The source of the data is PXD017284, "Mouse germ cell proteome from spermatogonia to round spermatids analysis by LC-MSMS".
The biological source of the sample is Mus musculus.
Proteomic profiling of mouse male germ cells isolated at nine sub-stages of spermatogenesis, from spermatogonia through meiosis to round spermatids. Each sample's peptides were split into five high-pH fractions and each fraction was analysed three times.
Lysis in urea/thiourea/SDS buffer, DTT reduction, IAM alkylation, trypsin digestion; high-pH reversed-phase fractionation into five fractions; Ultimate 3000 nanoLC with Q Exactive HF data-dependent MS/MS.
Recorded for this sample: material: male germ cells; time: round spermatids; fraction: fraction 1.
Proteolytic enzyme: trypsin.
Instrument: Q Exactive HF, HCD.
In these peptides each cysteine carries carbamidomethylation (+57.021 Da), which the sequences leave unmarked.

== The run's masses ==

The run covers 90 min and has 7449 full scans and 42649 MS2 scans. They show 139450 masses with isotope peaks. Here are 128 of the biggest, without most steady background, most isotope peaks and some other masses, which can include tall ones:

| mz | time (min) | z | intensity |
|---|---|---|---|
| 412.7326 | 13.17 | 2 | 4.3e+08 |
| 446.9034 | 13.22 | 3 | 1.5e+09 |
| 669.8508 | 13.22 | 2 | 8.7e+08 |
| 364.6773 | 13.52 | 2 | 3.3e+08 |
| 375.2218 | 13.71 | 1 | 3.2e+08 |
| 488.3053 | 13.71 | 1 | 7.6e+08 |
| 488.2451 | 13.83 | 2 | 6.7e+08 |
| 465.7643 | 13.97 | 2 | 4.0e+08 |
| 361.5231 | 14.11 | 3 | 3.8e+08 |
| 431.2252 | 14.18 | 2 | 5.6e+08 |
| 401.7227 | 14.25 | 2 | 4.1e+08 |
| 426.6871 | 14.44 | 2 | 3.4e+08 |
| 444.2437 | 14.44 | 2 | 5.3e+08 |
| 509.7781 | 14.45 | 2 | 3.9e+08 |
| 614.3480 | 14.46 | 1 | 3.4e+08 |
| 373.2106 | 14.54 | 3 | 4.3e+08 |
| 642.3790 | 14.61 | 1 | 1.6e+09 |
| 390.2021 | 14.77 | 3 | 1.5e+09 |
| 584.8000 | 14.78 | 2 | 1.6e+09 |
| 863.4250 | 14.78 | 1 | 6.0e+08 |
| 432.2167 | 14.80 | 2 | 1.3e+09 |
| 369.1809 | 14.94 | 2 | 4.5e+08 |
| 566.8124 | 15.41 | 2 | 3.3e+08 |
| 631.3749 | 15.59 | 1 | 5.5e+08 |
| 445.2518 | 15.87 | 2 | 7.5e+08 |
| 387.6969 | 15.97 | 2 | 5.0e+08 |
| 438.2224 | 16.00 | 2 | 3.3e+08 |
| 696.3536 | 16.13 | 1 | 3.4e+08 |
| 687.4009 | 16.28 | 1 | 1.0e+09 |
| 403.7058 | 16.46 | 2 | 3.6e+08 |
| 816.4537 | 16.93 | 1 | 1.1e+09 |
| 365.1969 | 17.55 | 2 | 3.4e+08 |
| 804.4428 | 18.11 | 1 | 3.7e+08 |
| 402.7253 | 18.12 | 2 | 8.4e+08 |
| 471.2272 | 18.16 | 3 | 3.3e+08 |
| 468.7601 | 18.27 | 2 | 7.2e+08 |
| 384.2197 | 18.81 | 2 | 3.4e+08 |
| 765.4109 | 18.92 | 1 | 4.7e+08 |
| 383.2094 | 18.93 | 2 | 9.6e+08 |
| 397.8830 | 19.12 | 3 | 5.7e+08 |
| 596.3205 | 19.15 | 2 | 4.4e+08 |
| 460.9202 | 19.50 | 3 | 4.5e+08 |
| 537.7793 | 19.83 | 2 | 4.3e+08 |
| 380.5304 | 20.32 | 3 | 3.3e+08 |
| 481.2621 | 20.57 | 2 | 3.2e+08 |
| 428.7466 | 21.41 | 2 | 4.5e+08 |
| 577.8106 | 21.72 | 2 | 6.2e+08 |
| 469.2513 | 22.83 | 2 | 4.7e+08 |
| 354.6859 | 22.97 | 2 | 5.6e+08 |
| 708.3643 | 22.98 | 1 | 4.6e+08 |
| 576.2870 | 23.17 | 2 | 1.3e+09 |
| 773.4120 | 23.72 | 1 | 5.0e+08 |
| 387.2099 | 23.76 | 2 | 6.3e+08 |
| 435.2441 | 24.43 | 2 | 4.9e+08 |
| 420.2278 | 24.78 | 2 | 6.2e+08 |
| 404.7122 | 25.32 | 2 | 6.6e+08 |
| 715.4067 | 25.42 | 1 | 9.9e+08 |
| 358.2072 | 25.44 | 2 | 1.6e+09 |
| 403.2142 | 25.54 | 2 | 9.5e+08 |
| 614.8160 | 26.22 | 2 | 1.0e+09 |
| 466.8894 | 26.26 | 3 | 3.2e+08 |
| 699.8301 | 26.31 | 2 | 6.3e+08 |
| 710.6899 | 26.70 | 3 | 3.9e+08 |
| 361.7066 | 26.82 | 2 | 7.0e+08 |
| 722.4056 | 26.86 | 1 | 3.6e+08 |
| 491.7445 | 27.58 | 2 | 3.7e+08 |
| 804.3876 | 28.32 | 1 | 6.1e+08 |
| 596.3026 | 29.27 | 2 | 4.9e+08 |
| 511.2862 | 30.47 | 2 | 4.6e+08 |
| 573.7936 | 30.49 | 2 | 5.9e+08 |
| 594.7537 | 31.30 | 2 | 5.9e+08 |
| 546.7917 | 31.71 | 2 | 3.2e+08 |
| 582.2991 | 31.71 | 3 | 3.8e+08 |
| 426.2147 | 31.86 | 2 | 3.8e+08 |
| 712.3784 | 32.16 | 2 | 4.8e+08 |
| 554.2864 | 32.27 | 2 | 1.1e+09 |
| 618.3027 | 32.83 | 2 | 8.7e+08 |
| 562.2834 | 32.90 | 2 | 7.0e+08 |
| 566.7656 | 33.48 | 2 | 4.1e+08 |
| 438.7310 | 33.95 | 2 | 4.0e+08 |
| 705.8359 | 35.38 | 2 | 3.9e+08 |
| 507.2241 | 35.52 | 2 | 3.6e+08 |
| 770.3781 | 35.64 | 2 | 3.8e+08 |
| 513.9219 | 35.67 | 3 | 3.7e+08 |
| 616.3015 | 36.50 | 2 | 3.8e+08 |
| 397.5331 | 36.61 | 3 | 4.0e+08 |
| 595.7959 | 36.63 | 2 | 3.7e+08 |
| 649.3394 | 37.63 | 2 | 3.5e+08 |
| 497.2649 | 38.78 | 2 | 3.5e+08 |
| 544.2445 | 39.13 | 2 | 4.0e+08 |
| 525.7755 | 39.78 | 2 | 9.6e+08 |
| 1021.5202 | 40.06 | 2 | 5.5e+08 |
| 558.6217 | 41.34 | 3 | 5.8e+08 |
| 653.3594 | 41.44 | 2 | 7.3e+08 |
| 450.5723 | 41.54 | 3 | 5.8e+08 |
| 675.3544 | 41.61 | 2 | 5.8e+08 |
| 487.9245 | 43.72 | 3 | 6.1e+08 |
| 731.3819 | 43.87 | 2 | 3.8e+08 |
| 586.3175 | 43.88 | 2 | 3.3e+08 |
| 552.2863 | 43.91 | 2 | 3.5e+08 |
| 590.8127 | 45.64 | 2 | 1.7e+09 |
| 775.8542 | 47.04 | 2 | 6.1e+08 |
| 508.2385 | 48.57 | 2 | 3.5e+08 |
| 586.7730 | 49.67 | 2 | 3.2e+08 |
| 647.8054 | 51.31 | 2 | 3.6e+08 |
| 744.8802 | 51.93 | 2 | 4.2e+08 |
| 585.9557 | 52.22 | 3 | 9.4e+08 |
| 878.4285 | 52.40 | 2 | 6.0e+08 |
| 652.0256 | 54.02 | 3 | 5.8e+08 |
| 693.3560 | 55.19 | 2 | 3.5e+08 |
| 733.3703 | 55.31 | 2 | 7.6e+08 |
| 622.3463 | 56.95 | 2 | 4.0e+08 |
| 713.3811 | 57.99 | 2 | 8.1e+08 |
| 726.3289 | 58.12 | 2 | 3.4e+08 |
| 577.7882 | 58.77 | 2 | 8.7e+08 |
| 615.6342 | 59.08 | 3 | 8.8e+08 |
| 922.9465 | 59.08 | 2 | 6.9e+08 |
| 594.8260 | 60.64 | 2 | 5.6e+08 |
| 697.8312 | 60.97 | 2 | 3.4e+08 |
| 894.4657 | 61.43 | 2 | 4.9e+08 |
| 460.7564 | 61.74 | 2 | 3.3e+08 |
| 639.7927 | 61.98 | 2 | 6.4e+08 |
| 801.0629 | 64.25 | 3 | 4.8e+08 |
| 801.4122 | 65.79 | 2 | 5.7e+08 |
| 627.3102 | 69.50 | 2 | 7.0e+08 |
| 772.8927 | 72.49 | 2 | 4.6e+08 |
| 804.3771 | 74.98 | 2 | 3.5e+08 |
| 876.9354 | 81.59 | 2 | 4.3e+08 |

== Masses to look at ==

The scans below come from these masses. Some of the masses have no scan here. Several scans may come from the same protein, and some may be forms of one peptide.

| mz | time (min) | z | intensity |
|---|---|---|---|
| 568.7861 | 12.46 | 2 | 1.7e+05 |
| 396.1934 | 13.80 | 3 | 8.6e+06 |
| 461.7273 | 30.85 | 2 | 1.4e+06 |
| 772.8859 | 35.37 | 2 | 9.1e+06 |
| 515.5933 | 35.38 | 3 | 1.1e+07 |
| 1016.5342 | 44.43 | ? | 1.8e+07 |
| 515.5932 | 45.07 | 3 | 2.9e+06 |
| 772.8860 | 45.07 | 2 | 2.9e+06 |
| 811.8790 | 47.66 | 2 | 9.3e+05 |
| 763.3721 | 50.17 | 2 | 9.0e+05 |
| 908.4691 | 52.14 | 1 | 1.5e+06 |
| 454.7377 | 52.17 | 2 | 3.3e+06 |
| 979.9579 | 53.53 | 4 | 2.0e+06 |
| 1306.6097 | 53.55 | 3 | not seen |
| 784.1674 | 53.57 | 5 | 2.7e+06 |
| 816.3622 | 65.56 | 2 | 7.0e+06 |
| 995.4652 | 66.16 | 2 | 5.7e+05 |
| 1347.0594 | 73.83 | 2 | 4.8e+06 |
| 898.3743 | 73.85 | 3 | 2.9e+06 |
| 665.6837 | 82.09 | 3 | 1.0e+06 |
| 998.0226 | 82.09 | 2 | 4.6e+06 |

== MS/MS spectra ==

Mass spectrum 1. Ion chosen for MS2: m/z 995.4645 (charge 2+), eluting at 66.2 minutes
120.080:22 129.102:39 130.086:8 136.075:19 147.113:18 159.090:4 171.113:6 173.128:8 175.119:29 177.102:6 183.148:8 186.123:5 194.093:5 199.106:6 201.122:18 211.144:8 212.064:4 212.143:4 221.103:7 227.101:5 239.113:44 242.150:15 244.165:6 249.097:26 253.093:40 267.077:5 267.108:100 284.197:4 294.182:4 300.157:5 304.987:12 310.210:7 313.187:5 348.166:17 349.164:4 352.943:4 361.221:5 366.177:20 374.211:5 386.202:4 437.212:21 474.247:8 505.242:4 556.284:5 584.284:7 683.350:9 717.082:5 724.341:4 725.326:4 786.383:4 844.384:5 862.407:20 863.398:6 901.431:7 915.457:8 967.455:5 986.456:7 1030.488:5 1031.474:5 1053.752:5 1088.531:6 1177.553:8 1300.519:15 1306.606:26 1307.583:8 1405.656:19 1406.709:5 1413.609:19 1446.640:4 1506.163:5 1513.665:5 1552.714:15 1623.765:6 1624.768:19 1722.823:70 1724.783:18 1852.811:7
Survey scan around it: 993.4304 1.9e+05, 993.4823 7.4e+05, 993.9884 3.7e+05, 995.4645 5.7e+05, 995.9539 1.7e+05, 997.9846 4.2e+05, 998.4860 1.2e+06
Ranked matches:
#1 HDIAFVEFDNEVQAGAAR selected as M+1 (85%)
Annotated peaks:
immonium F	120.080
y1	175.119
b2	253.093
b3-H2O	348.166
b3	366.177
y4	374.211
b4	437.212
y6-NH3	556.284
b5	584.284
b6	683.350
b16-H2O++	863.398
y9	915.457
precursor-NH3++	986.456
y10	1030.488
y11	1177.553
y12	1306.606
y13	1405.656
y14	1552.714
y15	1623.765
y15 M+1	1624.768

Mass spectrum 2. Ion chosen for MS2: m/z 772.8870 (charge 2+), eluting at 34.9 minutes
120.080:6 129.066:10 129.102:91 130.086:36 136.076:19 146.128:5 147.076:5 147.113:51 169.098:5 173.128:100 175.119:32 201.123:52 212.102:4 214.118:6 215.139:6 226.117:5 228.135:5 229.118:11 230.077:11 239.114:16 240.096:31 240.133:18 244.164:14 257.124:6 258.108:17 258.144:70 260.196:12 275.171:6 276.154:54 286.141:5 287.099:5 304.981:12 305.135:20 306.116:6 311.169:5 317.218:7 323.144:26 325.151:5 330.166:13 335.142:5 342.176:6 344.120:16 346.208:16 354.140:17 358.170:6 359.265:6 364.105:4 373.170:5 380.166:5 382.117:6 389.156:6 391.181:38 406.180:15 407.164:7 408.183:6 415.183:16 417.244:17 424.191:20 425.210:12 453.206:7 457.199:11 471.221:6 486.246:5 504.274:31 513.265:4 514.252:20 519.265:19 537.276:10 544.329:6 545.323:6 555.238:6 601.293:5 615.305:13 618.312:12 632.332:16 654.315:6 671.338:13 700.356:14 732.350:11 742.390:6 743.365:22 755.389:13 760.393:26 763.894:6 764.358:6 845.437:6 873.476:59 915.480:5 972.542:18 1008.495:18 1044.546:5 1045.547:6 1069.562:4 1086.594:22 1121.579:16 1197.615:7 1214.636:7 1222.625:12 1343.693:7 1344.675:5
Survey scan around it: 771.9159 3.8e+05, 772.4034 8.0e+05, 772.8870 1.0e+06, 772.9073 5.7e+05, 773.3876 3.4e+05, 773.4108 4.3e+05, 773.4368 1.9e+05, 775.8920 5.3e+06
Ranked matches:
#1 ANHTIYINNLN[Deamidated]EK (99%)
Annotated peaks:
y1-H2O	129.102
y1-NH3	130.086
immonium Y	136.076
y1	147.113
y2-H2O	258.144
y2	276.154
b3-H2O	305.135
b3-NH3	306.116
b3	323.144
INN internal	342.176
y6-NH3++	358.170
y3-H2O	373.170
y3	391.181
b4-H2O	406.180
b4-NH3	407.164
b4	424.191
NNLN[Deamidated] internal	457.199
b5-H2O	519.265
b5	537.276
y5	618.312
y11-H2O++	671.338
y6	732.350
y7	845.437
y8	1008.495
y9	1121.579
y10	1222.625

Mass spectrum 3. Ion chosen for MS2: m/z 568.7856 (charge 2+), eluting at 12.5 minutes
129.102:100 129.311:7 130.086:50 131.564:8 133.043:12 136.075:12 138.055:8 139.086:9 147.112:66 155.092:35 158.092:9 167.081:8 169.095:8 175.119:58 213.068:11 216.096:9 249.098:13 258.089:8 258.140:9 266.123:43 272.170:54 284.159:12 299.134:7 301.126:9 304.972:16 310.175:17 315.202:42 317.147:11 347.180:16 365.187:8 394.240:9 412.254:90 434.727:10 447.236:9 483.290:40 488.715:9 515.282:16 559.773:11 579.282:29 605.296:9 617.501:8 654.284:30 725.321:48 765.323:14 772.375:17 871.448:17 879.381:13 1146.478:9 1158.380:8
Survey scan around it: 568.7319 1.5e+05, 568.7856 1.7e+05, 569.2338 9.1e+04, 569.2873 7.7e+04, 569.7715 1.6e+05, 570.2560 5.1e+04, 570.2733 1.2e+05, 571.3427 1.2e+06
Ranked matches:
#1 HQVSSDAPPAK (99%)
Annotated peaks:
y1-H2O	129.102
y1-NH3	130.086
y1	147.112
AP internal	169.095
b2-NH3	249.098
b2	266.123
y3	315.202
b3-H2O	347.180
b3	365.187
y4-H2O	394.240
y4	412.254
y5	483.290
precursor-H2O++	559.773
b6	654.284
b7	725.321
y8	772.375
y9	871.448

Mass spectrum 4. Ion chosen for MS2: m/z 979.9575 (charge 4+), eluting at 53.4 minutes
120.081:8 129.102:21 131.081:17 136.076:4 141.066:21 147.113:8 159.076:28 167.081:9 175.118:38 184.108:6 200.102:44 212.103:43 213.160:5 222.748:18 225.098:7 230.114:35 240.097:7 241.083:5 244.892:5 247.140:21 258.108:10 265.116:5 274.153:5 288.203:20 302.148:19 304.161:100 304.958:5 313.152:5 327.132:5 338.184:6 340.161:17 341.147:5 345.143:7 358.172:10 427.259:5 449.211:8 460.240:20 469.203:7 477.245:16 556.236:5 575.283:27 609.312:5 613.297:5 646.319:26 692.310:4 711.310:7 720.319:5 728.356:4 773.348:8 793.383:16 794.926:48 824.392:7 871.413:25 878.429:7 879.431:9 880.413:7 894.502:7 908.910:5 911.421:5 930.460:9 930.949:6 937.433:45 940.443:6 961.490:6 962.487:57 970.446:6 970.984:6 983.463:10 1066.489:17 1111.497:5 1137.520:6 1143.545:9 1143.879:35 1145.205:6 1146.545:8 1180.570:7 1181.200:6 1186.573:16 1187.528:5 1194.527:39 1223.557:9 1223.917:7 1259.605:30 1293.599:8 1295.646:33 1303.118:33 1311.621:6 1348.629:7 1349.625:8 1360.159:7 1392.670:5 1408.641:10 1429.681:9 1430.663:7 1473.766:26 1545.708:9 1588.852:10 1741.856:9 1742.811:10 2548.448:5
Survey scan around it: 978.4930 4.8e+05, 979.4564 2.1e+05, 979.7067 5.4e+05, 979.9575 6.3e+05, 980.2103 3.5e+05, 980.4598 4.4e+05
Ranked matches:
#1 GTAQESQEAASHISPELNVSHPVHDVGAEGSFAGVDER selected as M+2 (99%)
Annotated peaks:
immonium F	120.081
a2	131.081
b2-H2O	141.066
b2	159.076
y1	175.118
AQ internal	200.102
b3-H2O	212.103
SH internal	225.098
b3	230.114
QE-H2O internal	240.097
QE internal	258.108
y2	304.161
QES-H2O internal	327.132
SHI internal	338.184
b4-H2O	340.161
b4-NH3	341.147
QES internal	345.143
b4	358.172
b5-H2O	469.203
b6-H2O	556.236
y5	575.283
y6	646.319
y15++	773.348
y7	793.383
y17++	871.413
y8	880.413
y18-H2O++	930.949
y9	937.433
y19++	983.463
y10	1066.489
y11	1137.520
y33+++	1143.545
y33+++ M+1	1143.879
y22++	1146.545
y34+++	1186.573
y12	1194.527
y24++	1259.605
y13	1293.599
y25++	1303.118
b25++	1311.621
y14	1408.641
y15	1545.708

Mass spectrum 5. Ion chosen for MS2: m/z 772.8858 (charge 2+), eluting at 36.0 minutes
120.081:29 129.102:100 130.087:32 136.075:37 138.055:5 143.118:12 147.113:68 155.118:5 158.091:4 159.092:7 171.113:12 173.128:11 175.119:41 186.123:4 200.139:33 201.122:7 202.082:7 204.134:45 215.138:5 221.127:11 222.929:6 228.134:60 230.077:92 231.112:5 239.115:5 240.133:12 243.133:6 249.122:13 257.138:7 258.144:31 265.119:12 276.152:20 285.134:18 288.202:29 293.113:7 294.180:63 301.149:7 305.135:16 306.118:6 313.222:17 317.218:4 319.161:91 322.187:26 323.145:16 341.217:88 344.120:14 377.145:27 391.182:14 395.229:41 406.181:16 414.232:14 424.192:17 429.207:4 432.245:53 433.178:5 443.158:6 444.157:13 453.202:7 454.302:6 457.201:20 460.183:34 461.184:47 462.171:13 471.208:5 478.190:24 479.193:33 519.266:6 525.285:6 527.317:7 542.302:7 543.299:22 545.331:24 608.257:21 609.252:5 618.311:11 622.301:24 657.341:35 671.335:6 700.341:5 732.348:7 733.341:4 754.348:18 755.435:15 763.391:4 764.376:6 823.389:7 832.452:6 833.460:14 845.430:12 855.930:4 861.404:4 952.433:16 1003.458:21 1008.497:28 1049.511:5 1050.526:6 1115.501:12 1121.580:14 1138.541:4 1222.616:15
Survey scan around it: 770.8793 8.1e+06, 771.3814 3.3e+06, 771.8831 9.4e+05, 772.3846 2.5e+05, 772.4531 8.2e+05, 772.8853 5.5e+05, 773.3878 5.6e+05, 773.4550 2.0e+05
The same precursor as scan 2. Shared peaks include scan 2's y2, y3, y5, y6, y7, y8, y9 and y10.
Ranked matches:
#1 ANHTIYINNLN[Deamidated]EK (90%)
#2 ANHTIYINN[Deamidated]LNEK (5%)
The peaks do not settle the modification site.
Annotated peaks for the first candidate:
y1-H2O	129.102
y1-NH3	130.087
immonium Y	136.075
y1	147.113
a2	158.091
y2-H2O	258.144
y2	276.152
b3-H2O	305.135
b3-NH3	306.118
b3	323.145
y3	391.182
b4-H2O	406.181
b4	424.192
b5-H2O	519.266
y5	618.311
y11-H2O++	671.335
b6	700.341
y6	732.348
precursor-NH3++	764.376
y7	845.430
y8	1008.497
y9	1121.580
y10	1222.616

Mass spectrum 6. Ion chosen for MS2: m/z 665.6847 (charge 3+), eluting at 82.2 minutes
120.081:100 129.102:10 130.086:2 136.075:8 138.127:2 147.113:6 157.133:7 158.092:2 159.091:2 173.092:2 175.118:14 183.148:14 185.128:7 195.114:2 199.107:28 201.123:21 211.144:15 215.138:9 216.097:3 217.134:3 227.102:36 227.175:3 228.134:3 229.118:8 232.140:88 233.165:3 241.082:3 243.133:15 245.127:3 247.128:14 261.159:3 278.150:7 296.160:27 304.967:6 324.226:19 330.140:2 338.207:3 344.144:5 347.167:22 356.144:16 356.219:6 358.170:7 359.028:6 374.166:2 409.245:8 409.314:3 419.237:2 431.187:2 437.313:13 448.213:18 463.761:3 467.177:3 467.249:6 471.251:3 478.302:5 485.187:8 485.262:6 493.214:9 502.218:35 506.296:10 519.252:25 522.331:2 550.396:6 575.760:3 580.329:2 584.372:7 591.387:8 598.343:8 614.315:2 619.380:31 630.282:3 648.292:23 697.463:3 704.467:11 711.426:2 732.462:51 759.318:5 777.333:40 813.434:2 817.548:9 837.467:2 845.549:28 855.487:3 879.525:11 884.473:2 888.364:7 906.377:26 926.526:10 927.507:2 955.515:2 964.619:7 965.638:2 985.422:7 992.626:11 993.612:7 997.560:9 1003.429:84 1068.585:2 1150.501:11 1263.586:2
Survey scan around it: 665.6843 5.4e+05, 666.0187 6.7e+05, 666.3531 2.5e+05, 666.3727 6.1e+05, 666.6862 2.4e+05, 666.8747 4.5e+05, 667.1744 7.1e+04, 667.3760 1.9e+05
Ranked matches:
#1 LPPTPLLLFPEEEATN[Deamidated]GR (99%)
Annotated peaks:
immonium F	120.081
y1-NH3	158.092
AT internal	173.092
y1	175.118
a2	183.148
PP internal	195.114
PT internal	199.107
b2	211.144
y4-NH3++	216.097
FP-CO internal	217.134
PE internal	227.102
LL internal	227.175
y2	232.140
LF-CO internal	233.165
FP internal	245.127
LF internal	261.159
PPT-H2O internal	278.150
PPT internal	296.160
PLL internal	324.226
y3-NH3	330.140
y3	347.167
PEE internal	356.144
b4	409.245
y4-NH3	431.187
PLLL internal	437.313
y4	448.213
a5	478.302
PEEE internal	485.187
y9-H2O++	493.214
y9++	502.218
b5	506.296
y5	519.252
PTPLL internal	522.331
y10++	575.760
a6	591.387
b6	619.380
y6-H2O	630.282
y6	648.292
a7	704.467
b7	732.462
y7-H2O	759.318
y7	777.333
a8	817.548
b8	845.549
y8-H2O	888.364
y8	906.377
a9	964.619
y9-H2O	985.422
b9	992.626
y9	1003.429
y10	1150.501
y11	1263.586

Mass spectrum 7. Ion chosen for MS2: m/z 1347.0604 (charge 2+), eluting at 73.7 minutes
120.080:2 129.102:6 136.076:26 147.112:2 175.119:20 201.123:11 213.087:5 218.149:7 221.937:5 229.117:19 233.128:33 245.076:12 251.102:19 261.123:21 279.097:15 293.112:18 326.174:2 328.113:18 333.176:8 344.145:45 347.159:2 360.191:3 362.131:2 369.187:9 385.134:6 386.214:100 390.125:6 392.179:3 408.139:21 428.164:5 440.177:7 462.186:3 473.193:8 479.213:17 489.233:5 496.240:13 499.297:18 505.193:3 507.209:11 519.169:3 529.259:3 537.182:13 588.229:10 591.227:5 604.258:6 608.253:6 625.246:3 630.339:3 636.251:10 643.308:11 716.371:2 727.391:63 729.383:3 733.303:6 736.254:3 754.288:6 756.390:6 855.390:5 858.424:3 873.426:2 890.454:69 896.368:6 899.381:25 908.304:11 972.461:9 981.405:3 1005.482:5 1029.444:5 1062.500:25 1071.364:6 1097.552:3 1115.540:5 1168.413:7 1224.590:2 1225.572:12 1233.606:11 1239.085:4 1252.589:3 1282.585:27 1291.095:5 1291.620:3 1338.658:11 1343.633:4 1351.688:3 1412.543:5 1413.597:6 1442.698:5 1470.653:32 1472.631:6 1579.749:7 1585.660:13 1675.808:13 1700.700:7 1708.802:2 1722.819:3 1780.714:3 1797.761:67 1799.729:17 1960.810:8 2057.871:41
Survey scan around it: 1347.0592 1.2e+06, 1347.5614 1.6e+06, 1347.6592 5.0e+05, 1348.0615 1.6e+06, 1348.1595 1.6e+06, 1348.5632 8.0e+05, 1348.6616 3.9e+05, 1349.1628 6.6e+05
Ranked matches:
#1 VEDYEPYPDDGMGYGDYPMLPNR (99%)
Annotated peaks:
immonium Y	136.076
y1	175.119
a2	201.123
PD internal	213.087
b2	229.117
PY-CO internal	233.128
ED internal	245.076
DY-CO internal	251.102
PY internal	261.123
DY internal	279.097
YE internal	293.112
PDD internal	328.113
b3	344.145
y3-NH3	369.187
PDDG internal	385.134
y3	386.214
EDY internal	408.139
a4	479.213
y4	499.297
DYEP internal	505.193
b4	507.209
EDYE internal	537.182
PYPDD internal	588.229
a5	608.253
y5	630.339
b5	636.251
y6	727.391
b6	733.303
y7-NH3	873.426
y7	890.454
b7	896.368
y16++	899.381
y8	1005.482
y18++	1029.444
y9	1062.500
y10	1225.572
y11	1282.585
y13	1470.653
y14	1585.660
y15	1700.700
y16-NH3	1780.714
y16	1797.761
y17	1960.810
y18	2057.871

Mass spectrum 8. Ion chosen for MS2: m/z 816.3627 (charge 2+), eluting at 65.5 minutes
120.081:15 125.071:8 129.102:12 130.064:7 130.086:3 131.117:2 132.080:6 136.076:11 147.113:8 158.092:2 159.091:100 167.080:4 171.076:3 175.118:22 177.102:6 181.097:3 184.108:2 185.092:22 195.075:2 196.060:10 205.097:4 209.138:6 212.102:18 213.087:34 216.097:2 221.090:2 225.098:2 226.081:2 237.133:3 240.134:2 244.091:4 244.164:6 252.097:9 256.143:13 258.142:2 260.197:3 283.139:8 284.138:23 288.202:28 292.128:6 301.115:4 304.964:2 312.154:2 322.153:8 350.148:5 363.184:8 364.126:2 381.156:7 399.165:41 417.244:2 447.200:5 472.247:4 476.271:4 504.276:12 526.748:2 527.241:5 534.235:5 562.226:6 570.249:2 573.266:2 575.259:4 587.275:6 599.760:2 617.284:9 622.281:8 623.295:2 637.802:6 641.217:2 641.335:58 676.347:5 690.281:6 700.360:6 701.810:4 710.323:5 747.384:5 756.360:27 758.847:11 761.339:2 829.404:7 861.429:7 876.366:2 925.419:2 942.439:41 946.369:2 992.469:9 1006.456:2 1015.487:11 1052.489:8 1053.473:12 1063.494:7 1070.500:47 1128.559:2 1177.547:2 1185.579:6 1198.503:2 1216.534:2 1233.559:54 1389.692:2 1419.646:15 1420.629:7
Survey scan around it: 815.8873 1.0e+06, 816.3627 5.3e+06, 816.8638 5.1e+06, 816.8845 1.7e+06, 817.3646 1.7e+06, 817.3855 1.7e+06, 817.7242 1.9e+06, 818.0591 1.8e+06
Ranked matches:
#1 DPWYQWDHSELR (99%)
Annotated peaks:
immonium Y	136.076
y1-NH3	158.092
immonium W	159.091
y1	175.118
a2	185.092
b2-H2O	195.075
b2	213.087
HS internal	225.098
PW-CO internal	256.143
PW internal	284.138
y2	288.202
YQ internal	292.128
WY-CO internal	322.153
WY internal	350.148
b3-H2O	381.156
b3	399.165
y3	417.244
PWY internal	447.200
y4	504.276
y8-H2O++	526.748
y8-NH3++	527.241
a4	534.235
b4	562.226
PWYQ internal	575.259
y9++	617.284
y5	641.335
b5	690.281
y10-NH3++	701.810
y10++	710.323
y6	756.360
y11++	758.847
PWYQW internal	761.339
b6	876.366
y7-NH3	925.419
y7	942.439
y8-H2O	1052.489
y8-NH3	1053.473
y8	1070.500
y9-NH3	1216.534
y9	1233.559
y10	1419.646
Probable second peptide in the scan: QDLPNAMNAAEITDK (2+), giving y1 147.113, b2 244.091, y3 363.184, y4 476.271, y6 676.347, y7 747.384, y8 861.429, y9 992.469, y11 1177.547

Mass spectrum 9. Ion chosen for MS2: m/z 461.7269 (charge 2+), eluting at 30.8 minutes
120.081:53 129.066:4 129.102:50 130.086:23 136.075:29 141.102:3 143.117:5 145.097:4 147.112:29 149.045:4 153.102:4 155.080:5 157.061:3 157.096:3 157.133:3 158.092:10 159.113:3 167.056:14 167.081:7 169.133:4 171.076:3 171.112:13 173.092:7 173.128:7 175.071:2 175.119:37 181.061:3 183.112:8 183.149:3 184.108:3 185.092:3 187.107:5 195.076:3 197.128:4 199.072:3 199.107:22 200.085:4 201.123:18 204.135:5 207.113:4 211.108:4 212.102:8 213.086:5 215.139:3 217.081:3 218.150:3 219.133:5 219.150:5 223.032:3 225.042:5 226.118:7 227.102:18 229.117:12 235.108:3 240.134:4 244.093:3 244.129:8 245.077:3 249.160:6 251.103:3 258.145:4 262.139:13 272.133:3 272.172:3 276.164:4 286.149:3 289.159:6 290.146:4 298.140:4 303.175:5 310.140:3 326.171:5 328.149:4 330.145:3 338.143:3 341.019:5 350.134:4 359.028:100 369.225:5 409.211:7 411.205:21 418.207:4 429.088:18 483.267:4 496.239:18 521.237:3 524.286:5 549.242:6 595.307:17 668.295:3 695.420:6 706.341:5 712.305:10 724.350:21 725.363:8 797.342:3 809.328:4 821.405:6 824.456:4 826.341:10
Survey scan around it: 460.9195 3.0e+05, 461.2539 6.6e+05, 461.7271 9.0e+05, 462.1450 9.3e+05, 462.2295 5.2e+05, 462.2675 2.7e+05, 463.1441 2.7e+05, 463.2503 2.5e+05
Ranked matches:
#1 TPEVSFDK (99%)
Annotated peaks:
immonium F	120.081
y1-H2O	129.102
y1-NH3	130.086
y1	147.112
a2	171.112
b2	199.107
y2-H2O	244.129
y2	262.139
b3-H2O	310.140
PEV internal	326.171
b3	328.149
SFD internal	350.134
y3	409.211
y7++	411.205
y4	496.239
y5	595.307
y6-H2O	706.341
y6	724.350
y7	821.405

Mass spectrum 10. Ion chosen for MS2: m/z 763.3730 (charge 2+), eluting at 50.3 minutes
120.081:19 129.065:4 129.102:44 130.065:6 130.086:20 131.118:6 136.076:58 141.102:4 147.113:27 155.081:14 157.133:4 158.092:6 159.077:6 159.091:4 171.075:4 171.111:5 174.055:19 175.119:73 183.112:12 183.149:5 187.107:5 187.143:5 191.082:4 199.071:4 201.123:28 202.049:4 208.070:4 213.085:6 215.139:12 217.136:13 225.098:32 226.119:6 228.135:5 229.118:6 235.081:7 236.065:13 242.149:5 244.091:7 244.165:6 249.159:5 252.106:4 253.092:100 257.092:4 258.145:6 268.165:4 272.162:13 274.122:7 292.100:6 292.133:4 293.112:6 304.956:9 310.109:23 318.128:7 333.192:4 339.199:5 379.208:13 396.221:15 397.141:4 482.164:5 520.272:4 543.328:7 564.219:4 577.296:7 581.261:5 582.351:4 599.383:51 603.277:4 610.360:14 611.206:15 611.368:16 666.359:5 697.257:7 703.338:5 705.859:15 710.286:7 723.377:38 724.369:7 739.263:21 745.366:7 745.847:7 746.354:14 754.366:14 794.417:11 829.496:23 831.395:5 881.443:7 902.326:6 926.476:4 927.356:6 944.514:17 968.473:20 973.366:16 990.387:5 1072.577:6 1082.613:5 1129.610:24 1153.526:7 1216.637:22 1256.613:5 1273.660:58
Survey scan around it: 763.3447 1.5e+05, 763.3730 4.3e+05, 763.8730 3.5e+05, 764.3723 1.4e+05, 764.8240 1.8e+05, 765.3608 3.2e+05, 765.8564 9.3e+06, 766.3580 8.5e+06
Ranked matches:
#1 DHGSGQDMVPILTR (99%)
Annotated peaks:
y1-NH3	158.092
y1	175.119
a2	225.098
b2-H2O	235.081
b2	253.092
b3-H2O	292.100
b3	310.109
b4	397.141
b6-H2O	564.219
y5-NH3	582.351
y5	599.383
b7	697.257
y13++	705.859
precursor-H2O++	754.366
y7	829.496
b9	927.356
y8	944.514
y9	1072.577
y10	1129.610
y11	1216.637
y12-NH3	1256.613
y12	1273.660

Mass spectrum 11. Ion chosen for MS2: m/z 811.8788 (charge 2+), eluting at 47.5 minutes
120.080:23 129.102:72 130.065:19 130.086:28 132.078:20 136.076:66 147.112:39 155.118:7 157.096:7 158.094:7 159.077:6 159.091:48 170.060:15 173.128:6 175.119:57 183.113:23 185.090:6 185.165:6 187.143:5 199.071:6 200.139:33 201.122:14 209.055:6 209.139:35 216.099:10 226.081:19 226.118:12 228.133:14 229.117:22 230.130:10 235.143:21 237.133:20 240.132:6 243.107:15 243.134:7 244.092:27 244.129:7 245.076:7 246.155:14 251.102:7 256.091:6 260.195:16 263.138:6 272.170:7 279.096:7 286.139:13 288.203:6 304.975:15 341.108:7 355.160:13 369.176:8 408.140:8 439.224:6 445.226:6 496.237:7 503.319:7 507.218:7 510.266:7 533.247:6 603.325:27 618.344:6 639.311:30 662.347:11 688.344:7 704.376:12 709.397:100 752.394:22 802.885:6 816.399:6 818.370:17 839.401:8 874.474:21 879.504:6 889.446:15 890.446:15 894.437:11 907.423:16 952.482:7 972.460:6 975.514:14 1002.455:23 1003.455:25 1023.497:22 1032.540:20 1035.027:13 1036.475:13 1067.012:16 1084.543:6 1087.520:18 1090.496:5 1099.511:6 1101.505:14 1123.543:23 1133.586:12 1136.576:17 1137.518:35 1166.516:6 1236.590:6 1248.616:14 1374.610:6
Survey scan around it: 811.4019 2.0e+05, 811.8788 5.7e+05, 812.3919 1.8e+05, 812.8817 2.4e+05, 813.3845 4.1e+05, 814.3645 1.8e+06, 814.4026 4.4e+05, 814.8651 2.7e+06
Ranked matches:
#1 ENMDTGTGLTPVMTR (99%)
Annotated peaks:
y1-NH3	158.094
y1	175.119
a2	216.099
b2-H2O	226.081
b2	244.092
y5	603.325
y6	704.376
y8	874.474
y9	975.514
y10	1032.540
y11	1133.586
y12	1248.616

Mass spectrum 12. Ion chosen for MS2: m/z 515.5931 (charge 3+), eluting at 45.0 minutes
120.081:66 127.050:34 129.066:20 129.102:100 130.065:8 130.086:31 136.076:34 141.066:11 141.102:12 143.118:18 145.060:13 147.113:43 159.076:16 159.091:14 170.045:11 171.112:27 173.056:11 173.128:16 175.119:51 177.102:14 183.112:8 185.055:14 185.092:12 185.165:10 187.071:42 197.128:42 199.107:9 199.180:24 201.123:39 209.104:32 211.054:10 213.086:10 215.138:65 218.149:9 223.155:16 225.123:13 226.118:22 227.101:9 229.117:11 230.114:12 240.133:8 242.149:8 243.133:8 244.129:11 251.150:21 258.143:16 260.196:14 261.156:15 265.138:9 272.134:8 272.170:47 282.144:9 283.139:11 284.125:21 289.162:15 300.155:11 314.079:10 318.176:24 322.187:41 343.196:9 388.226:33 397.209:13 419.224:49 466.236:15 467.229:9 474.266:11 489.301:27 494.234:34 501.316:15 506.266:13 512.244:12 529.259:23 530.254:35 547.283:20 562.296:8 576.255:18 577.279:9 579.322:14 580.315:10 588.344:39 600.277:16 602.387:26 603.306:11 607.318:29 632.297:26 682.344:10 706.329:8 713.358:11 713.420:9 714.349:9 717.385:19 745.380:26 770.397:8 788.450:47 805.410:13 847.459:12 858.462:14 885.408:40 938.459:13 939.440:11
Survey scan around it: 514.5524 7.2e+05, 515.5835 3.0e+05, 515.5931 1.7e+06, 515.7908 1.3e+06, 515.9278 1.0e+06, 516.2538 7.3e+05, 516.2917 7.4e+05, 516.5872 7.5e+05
Ranked matches:
#1 GDIAHIYDIQTGNK (99%)
Annotated peaks:
y1-H2O	129.102
y1-NH3	130.086
immonium Y	136.076
a2	145.060
y1	147.113
b2	173.056
y2-NH3	244.129
a3	258.143
y2	261.156
y5-H2O++	265.138
DIA internal	300.155
y3	318.176
IAH internal	322.187
IQT internal	343.196
y4	419.224
a5	466.236
b5	494.234
y5-NH3	530.254
y5	547.283
a6	579.322
b6	607.318
b8	885.408
y8	938.459

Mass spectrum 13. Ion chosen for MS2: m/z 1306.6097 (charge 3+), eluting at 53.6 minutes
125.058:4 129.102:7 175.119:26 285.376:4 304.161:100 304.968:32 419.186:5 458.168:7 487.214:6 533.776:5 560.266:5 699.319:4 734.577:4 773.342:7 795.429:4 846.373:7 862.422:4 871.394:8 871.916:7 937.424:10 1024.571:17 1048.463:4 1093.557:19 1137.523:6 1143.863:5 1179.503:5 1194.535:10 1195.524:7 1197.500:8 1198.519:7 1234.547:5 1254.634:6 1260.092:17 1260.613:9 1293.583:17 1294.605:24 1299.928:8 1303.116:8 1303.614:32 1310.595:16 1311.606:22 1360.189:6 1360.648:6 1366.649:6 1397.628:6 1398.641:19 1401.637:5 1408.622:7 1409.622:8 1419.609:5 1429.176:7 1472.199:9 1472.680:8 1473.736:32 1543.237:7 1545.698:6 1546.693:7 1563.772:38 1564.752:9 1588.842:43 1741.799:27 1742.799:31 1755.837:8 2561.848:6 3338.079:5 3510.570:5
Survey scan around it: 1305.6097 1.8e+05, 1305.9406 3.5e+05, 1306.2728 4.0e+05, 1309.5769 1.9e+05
Ranked matches:
#1 GTAQESQEAASHISPELN[Deamidated]VSHPVHDVGAEGSFAGVDER selected as M+2 (75%)
#2 GTAQESQEAASHISPELNVSHPVHDVGAEGSFAGVDER selected as M+3 (10%)
Deamidation and a 13C precursor both add about 1 Da.
Annotated peaks for the first candidate:
y1	175.119
y2	304.161
y3	419.186
b5	487.214
y11-H2O++	560.266
b14++	699.319
y15++	773.342
y8-H2O	862.422
y17++	871.394
y9	937.424
y10-H2O	1048.463
y11	1137.523
b12-H2O	1179.503
y12	1194.535
b12	1197.500
y24++	1260.092
y13	1293.583
y25-H2O++	1294.605
precursor-H2O+++	1299.928
b25-H2O++	1303.116
y25++	1303.614
b13	1310.595
b13 M+1	1311.606
b14	1397.628
b14 M+1	1398.641
y14	1408.622
y14 M+1	1409.622
y28++	1472.199
y30++	1543.237
y15	1545.698
y15 M+1	1546.693
y17	1741.799
y17 M+1	1742.799

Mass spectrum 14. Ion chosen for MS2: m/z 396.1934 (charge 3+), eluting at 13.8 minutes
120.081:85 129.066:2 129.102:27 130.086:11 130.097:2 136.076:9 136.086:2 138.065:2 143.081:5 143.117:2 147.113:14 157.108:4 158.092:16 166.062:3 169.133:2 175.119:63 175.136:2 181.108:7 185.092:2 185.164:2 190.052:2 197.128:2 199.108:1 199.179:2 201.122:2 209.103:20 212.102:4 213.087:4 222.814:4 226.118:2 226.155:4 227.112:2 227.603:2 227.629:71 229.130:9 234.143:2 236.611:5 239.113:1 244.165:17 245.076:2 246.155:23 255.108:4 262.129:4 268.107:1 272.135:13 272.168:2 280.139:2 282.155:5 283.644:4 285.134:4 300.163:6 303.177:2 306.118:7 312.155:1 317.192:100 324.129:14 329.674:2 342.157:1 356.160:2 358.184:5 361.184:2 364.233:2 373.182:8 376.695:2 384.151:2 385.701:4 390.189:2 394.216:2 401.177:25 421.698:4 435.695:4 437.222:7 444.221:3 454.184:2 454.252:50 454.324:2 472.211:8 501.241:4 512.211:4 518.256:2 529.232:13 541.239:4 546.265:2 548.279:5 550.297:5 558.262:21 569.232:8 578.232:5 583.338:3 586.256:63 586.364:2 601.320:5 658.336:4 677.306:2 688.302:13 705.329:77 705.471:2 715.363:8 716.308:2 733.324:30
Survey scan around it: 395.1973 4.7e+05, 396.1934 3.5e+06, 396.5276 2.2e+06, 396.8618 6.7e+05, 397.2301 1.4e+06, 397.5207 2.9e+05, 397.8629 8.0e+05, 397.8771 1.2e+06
Ranked matches:
#1 RDEAGGFHAAR (99%)
Annotated peaks:
immonium F	120.081
AG internal	129.066
AA internal	143.081
y1-H2O	157.108
y1-NH3	158.092
y1	175.119
HA-CO internal	181.108
HA internal	209.103
b4-H2O++	227.603
y4++	227.629
y2-NH3	229.130
b4++	236.611
DE internal	245.076
y2	246.155
b2-NH3	255.108
b2	272.135
HAA internal	280.139
FH internal	285.134
y3-NH3	300.163
y3	317.192
y6++	329.674
GFH internal	342.157
y7++	358.184
a3	373.182
b3-NH3	384.151
precursor-H2O+++	390.189
b3	401.177
b8++	435.695
y4-NH3	437.222
a4	444.221
y4	454.252
b4	472.211
a5	501.241
b5-NH3	512.211
b5	529.232
a6	558.262
b6-NH3	569.232
b6	586.256
y5	601.320
y6	658.336
a7	705.329
y7	715.363
b7	733.324

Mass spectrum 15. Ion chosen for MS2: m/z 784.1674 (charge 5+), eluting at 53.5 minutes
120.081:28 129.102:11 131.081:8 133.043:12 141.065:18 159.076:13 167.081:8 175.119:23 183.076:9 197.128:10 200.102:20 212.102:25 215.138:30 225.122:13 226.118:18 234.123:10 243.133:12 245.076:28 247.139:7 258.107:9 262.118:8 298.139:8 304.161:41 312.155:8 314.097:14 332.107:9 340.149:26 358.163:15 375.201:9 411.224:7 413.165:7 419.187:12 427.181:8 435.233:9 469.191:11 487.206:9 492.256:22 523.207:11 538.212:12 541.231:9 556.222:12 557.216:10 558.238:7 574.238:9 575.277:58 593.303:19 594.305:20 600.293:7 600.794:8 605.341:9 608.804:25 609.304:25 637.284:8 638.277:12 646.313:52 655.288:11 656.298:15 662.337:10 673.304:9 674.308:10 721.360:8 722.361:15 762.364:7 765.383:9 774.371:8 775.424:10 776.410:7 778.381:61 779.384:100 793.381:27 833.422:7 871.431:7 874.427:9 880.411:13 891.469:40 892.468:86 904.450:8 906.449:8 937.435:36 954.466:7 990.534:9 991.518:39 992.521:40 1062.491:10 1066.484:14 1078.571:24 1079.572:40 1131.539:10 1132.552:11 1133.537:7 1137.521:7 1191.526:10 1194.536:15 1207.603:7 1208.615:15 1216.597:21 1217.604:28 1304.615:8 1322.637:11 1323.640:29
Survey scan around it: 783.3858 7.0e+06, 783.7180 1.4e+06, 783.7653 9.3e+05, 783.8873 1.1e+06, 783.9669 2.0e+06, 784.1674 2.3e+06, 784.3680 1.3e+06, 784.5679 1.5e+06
Ranked matches:
#1 GTAQESQEAASHISPELNVSHPVHDVGAEGSFAGVDER selected as M+2 (85%)
Annotated peaks:
immonium F	120.081
a2	131.081
b2-H2O	141.065
b2	159.076
y1	175.119
b3-H2O	212.102
GAE internal	258.107
y2	304.161
FAGV internal	375.201
y3	419.187
HISP internal	435.233
b6-NH3	557.216
y5	575.277
y6	646.313
y7	793.381
y8	880.411
y9	937.435
y10	1066.484
y11	1137.521
y12	1194.536

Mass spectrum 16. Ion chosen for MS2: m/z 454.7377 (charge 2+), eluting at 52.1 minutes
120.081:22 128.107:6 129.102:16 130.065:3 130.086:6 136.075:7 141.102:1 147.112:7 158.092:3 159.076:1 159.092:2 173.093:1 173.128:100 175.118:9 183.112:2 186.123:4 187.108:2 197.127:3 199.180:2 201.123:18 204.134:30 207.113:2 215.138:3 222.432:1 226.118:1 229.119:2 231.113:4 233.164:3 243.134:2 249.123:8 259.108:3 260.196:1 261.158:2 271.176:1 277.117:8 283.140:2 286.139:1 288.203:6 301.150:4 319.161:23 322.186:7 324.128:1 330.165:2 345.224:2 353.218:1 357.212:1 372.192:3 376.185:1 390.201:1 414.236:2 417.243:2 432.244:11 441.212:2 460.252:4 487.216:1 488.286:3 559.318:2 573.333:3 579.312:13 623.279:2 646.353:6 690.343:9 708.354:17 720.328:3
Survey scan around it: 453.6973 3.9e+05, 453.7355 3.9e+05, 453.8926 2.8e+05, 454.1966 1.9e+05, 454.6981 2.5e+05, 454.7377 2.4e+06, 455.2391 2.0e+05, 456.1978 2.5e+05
Ranked matches:
#1 SLEFLDGK (99%)
Annotated peaks:
immonium F	120.081
y1-H2O	129.102
y1-NH3	130.086
y1	147.112
a2	173.128
b2-H2O	183.112
y2-H2O	186.123
y2-NH3	187.108
b2	201.123
y2	204.134
LE-CO internal	215.138
LD internal	229.119
FL-CO internal	233.164
LE internal	243.134
EF-CO internal	249.123
EF-H2O internal	259.108
FL internal	261.158
EF internal	277.117
LDG internal	286.139
y3-H2O	301.150
y3	319.161
b3	330.165
LEF-H2O internal	372.192
FLD internal	376.185
LEF internal	390.201
y4-H2O	414.236
y4	432.244
y5	579.312
y6-H2O	690.343
y6	708.354

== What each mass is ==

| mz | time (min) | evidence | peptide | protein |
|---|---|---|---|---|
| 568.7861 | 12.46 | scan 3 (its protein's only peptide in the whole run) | HQVSSDAPPAK | Ddx31 (rests on one peptide) |
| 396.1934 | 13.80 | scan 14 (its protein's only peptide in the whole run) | RDEAGGFHAAR | Mageb6b2 (rests on one peptide) |
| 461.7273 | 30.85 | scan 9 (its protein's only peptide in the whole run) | TPEVSFDK | Ndufaf1 (rests on one peptide) |
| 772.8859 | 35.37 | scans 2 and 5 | ANHTIYINNLN[Deamidated]EK | Snrpa |
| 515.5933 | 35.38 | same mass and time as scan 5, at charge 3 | ANHTIYINNLN[Deamidated]EK (site uncertain) | Snrpa |
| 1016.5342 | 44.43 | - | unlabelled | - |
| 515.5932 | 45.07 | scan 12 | GDIAHIYDIQTGNK | Dcaf1 |
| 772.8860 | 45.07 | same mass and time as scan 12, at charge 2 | GDIAHIYDIQTGNK | Dcaf1 |
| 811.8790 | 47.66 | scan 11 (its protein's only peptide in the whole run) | ENMDTGTGLTPVMTR | Prr11 (rests on one peptide) |
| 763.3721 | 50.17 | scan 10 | DHGSGQDMVPILTR | Dcaf1 |
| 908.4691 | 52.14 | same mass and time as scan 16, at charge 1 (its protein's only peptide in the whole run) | SLEFLDGK | Ppp1r42 (rests on one peptide) |
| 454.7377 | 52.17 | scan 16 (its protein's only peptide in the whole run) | SLEFLDGK | Ppp1r42 (rests on one peptide) |
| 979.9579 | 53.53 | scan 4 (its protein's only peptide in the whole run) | GTAQESQEAASHISPELNVSHPVHDVGAEGSFAGVDER selected as M+2 | Mageb6b2 (rests on one peptide) |
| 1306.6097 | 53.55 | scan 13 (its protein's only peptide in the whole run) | GTAQESQEAASHISPELN[Deamidated]VSHPVHDVGAEGSFAGVDER selected as M+2 (uncertain) | Mageb6b2 (rests on one peptide) |
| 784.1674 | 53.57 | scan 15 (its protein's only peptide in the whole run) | GTAQESQEAASHISPELNVSHPVHDVGAEGSFAGVDER selected as M+2 | Mageb6b2 (rests on one peptide) |
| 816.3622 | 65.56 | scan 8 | DPWYQWDHSELR | Ndufb8 |
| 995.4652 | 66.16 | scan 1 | HDIAFVEFDNEVQAGAAR selected as M+1 | Snrpa |
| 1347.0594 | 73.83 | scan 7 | VEDYEPYPDDGMGYGDYPMLPNR | Ndufb8 |
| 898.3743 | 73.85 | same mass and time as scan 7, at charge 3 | VEDYEPYPDDGMGYGDYPMLPNR | Ndufb8 |
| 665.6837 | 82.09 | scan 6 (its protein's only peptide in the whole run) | LPPTPLLLFPEEEATN[Deamidated]GR | Aup1 (rests on one peptide) |
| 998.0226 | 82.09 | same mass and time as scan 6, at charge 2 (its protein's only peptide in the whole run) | LPPTPLLLFPEEEATN[Deamidated]GR | Aup1 (rests on one peptide) |

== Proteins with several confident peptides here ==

- Scans 1, 2 and 5: 2 peptides of U1 small nuclear ribonucleoprotein A (Snrpa, Q62189). These scans cover residues 14-26 and 249-266 of its 287 residues.
- Scans 4, 13, 14 and 15: 2 peptides of MAGE family member B6B1 (Mageb6b2, A2AHM1). These scans cover residues 55-92 and 321-331 of its 344 residues.
- Scans 7 and 8: 2 peptides of NADH dehydrogenase [ubiquinone] 1 beta subcomplex subunit 8, mitochondrial (Ndufb8, Q9D6J5). These scans cover residues 59-81 and 87-98 of its 186 residues.
- Scans 10 and 12: 2 peptides of DDB1- and CUL4-associated factor 1 (Dcaf1, Q80TR8). These scans cover residues 24-37 and 1196-1209 of its 1506 residues.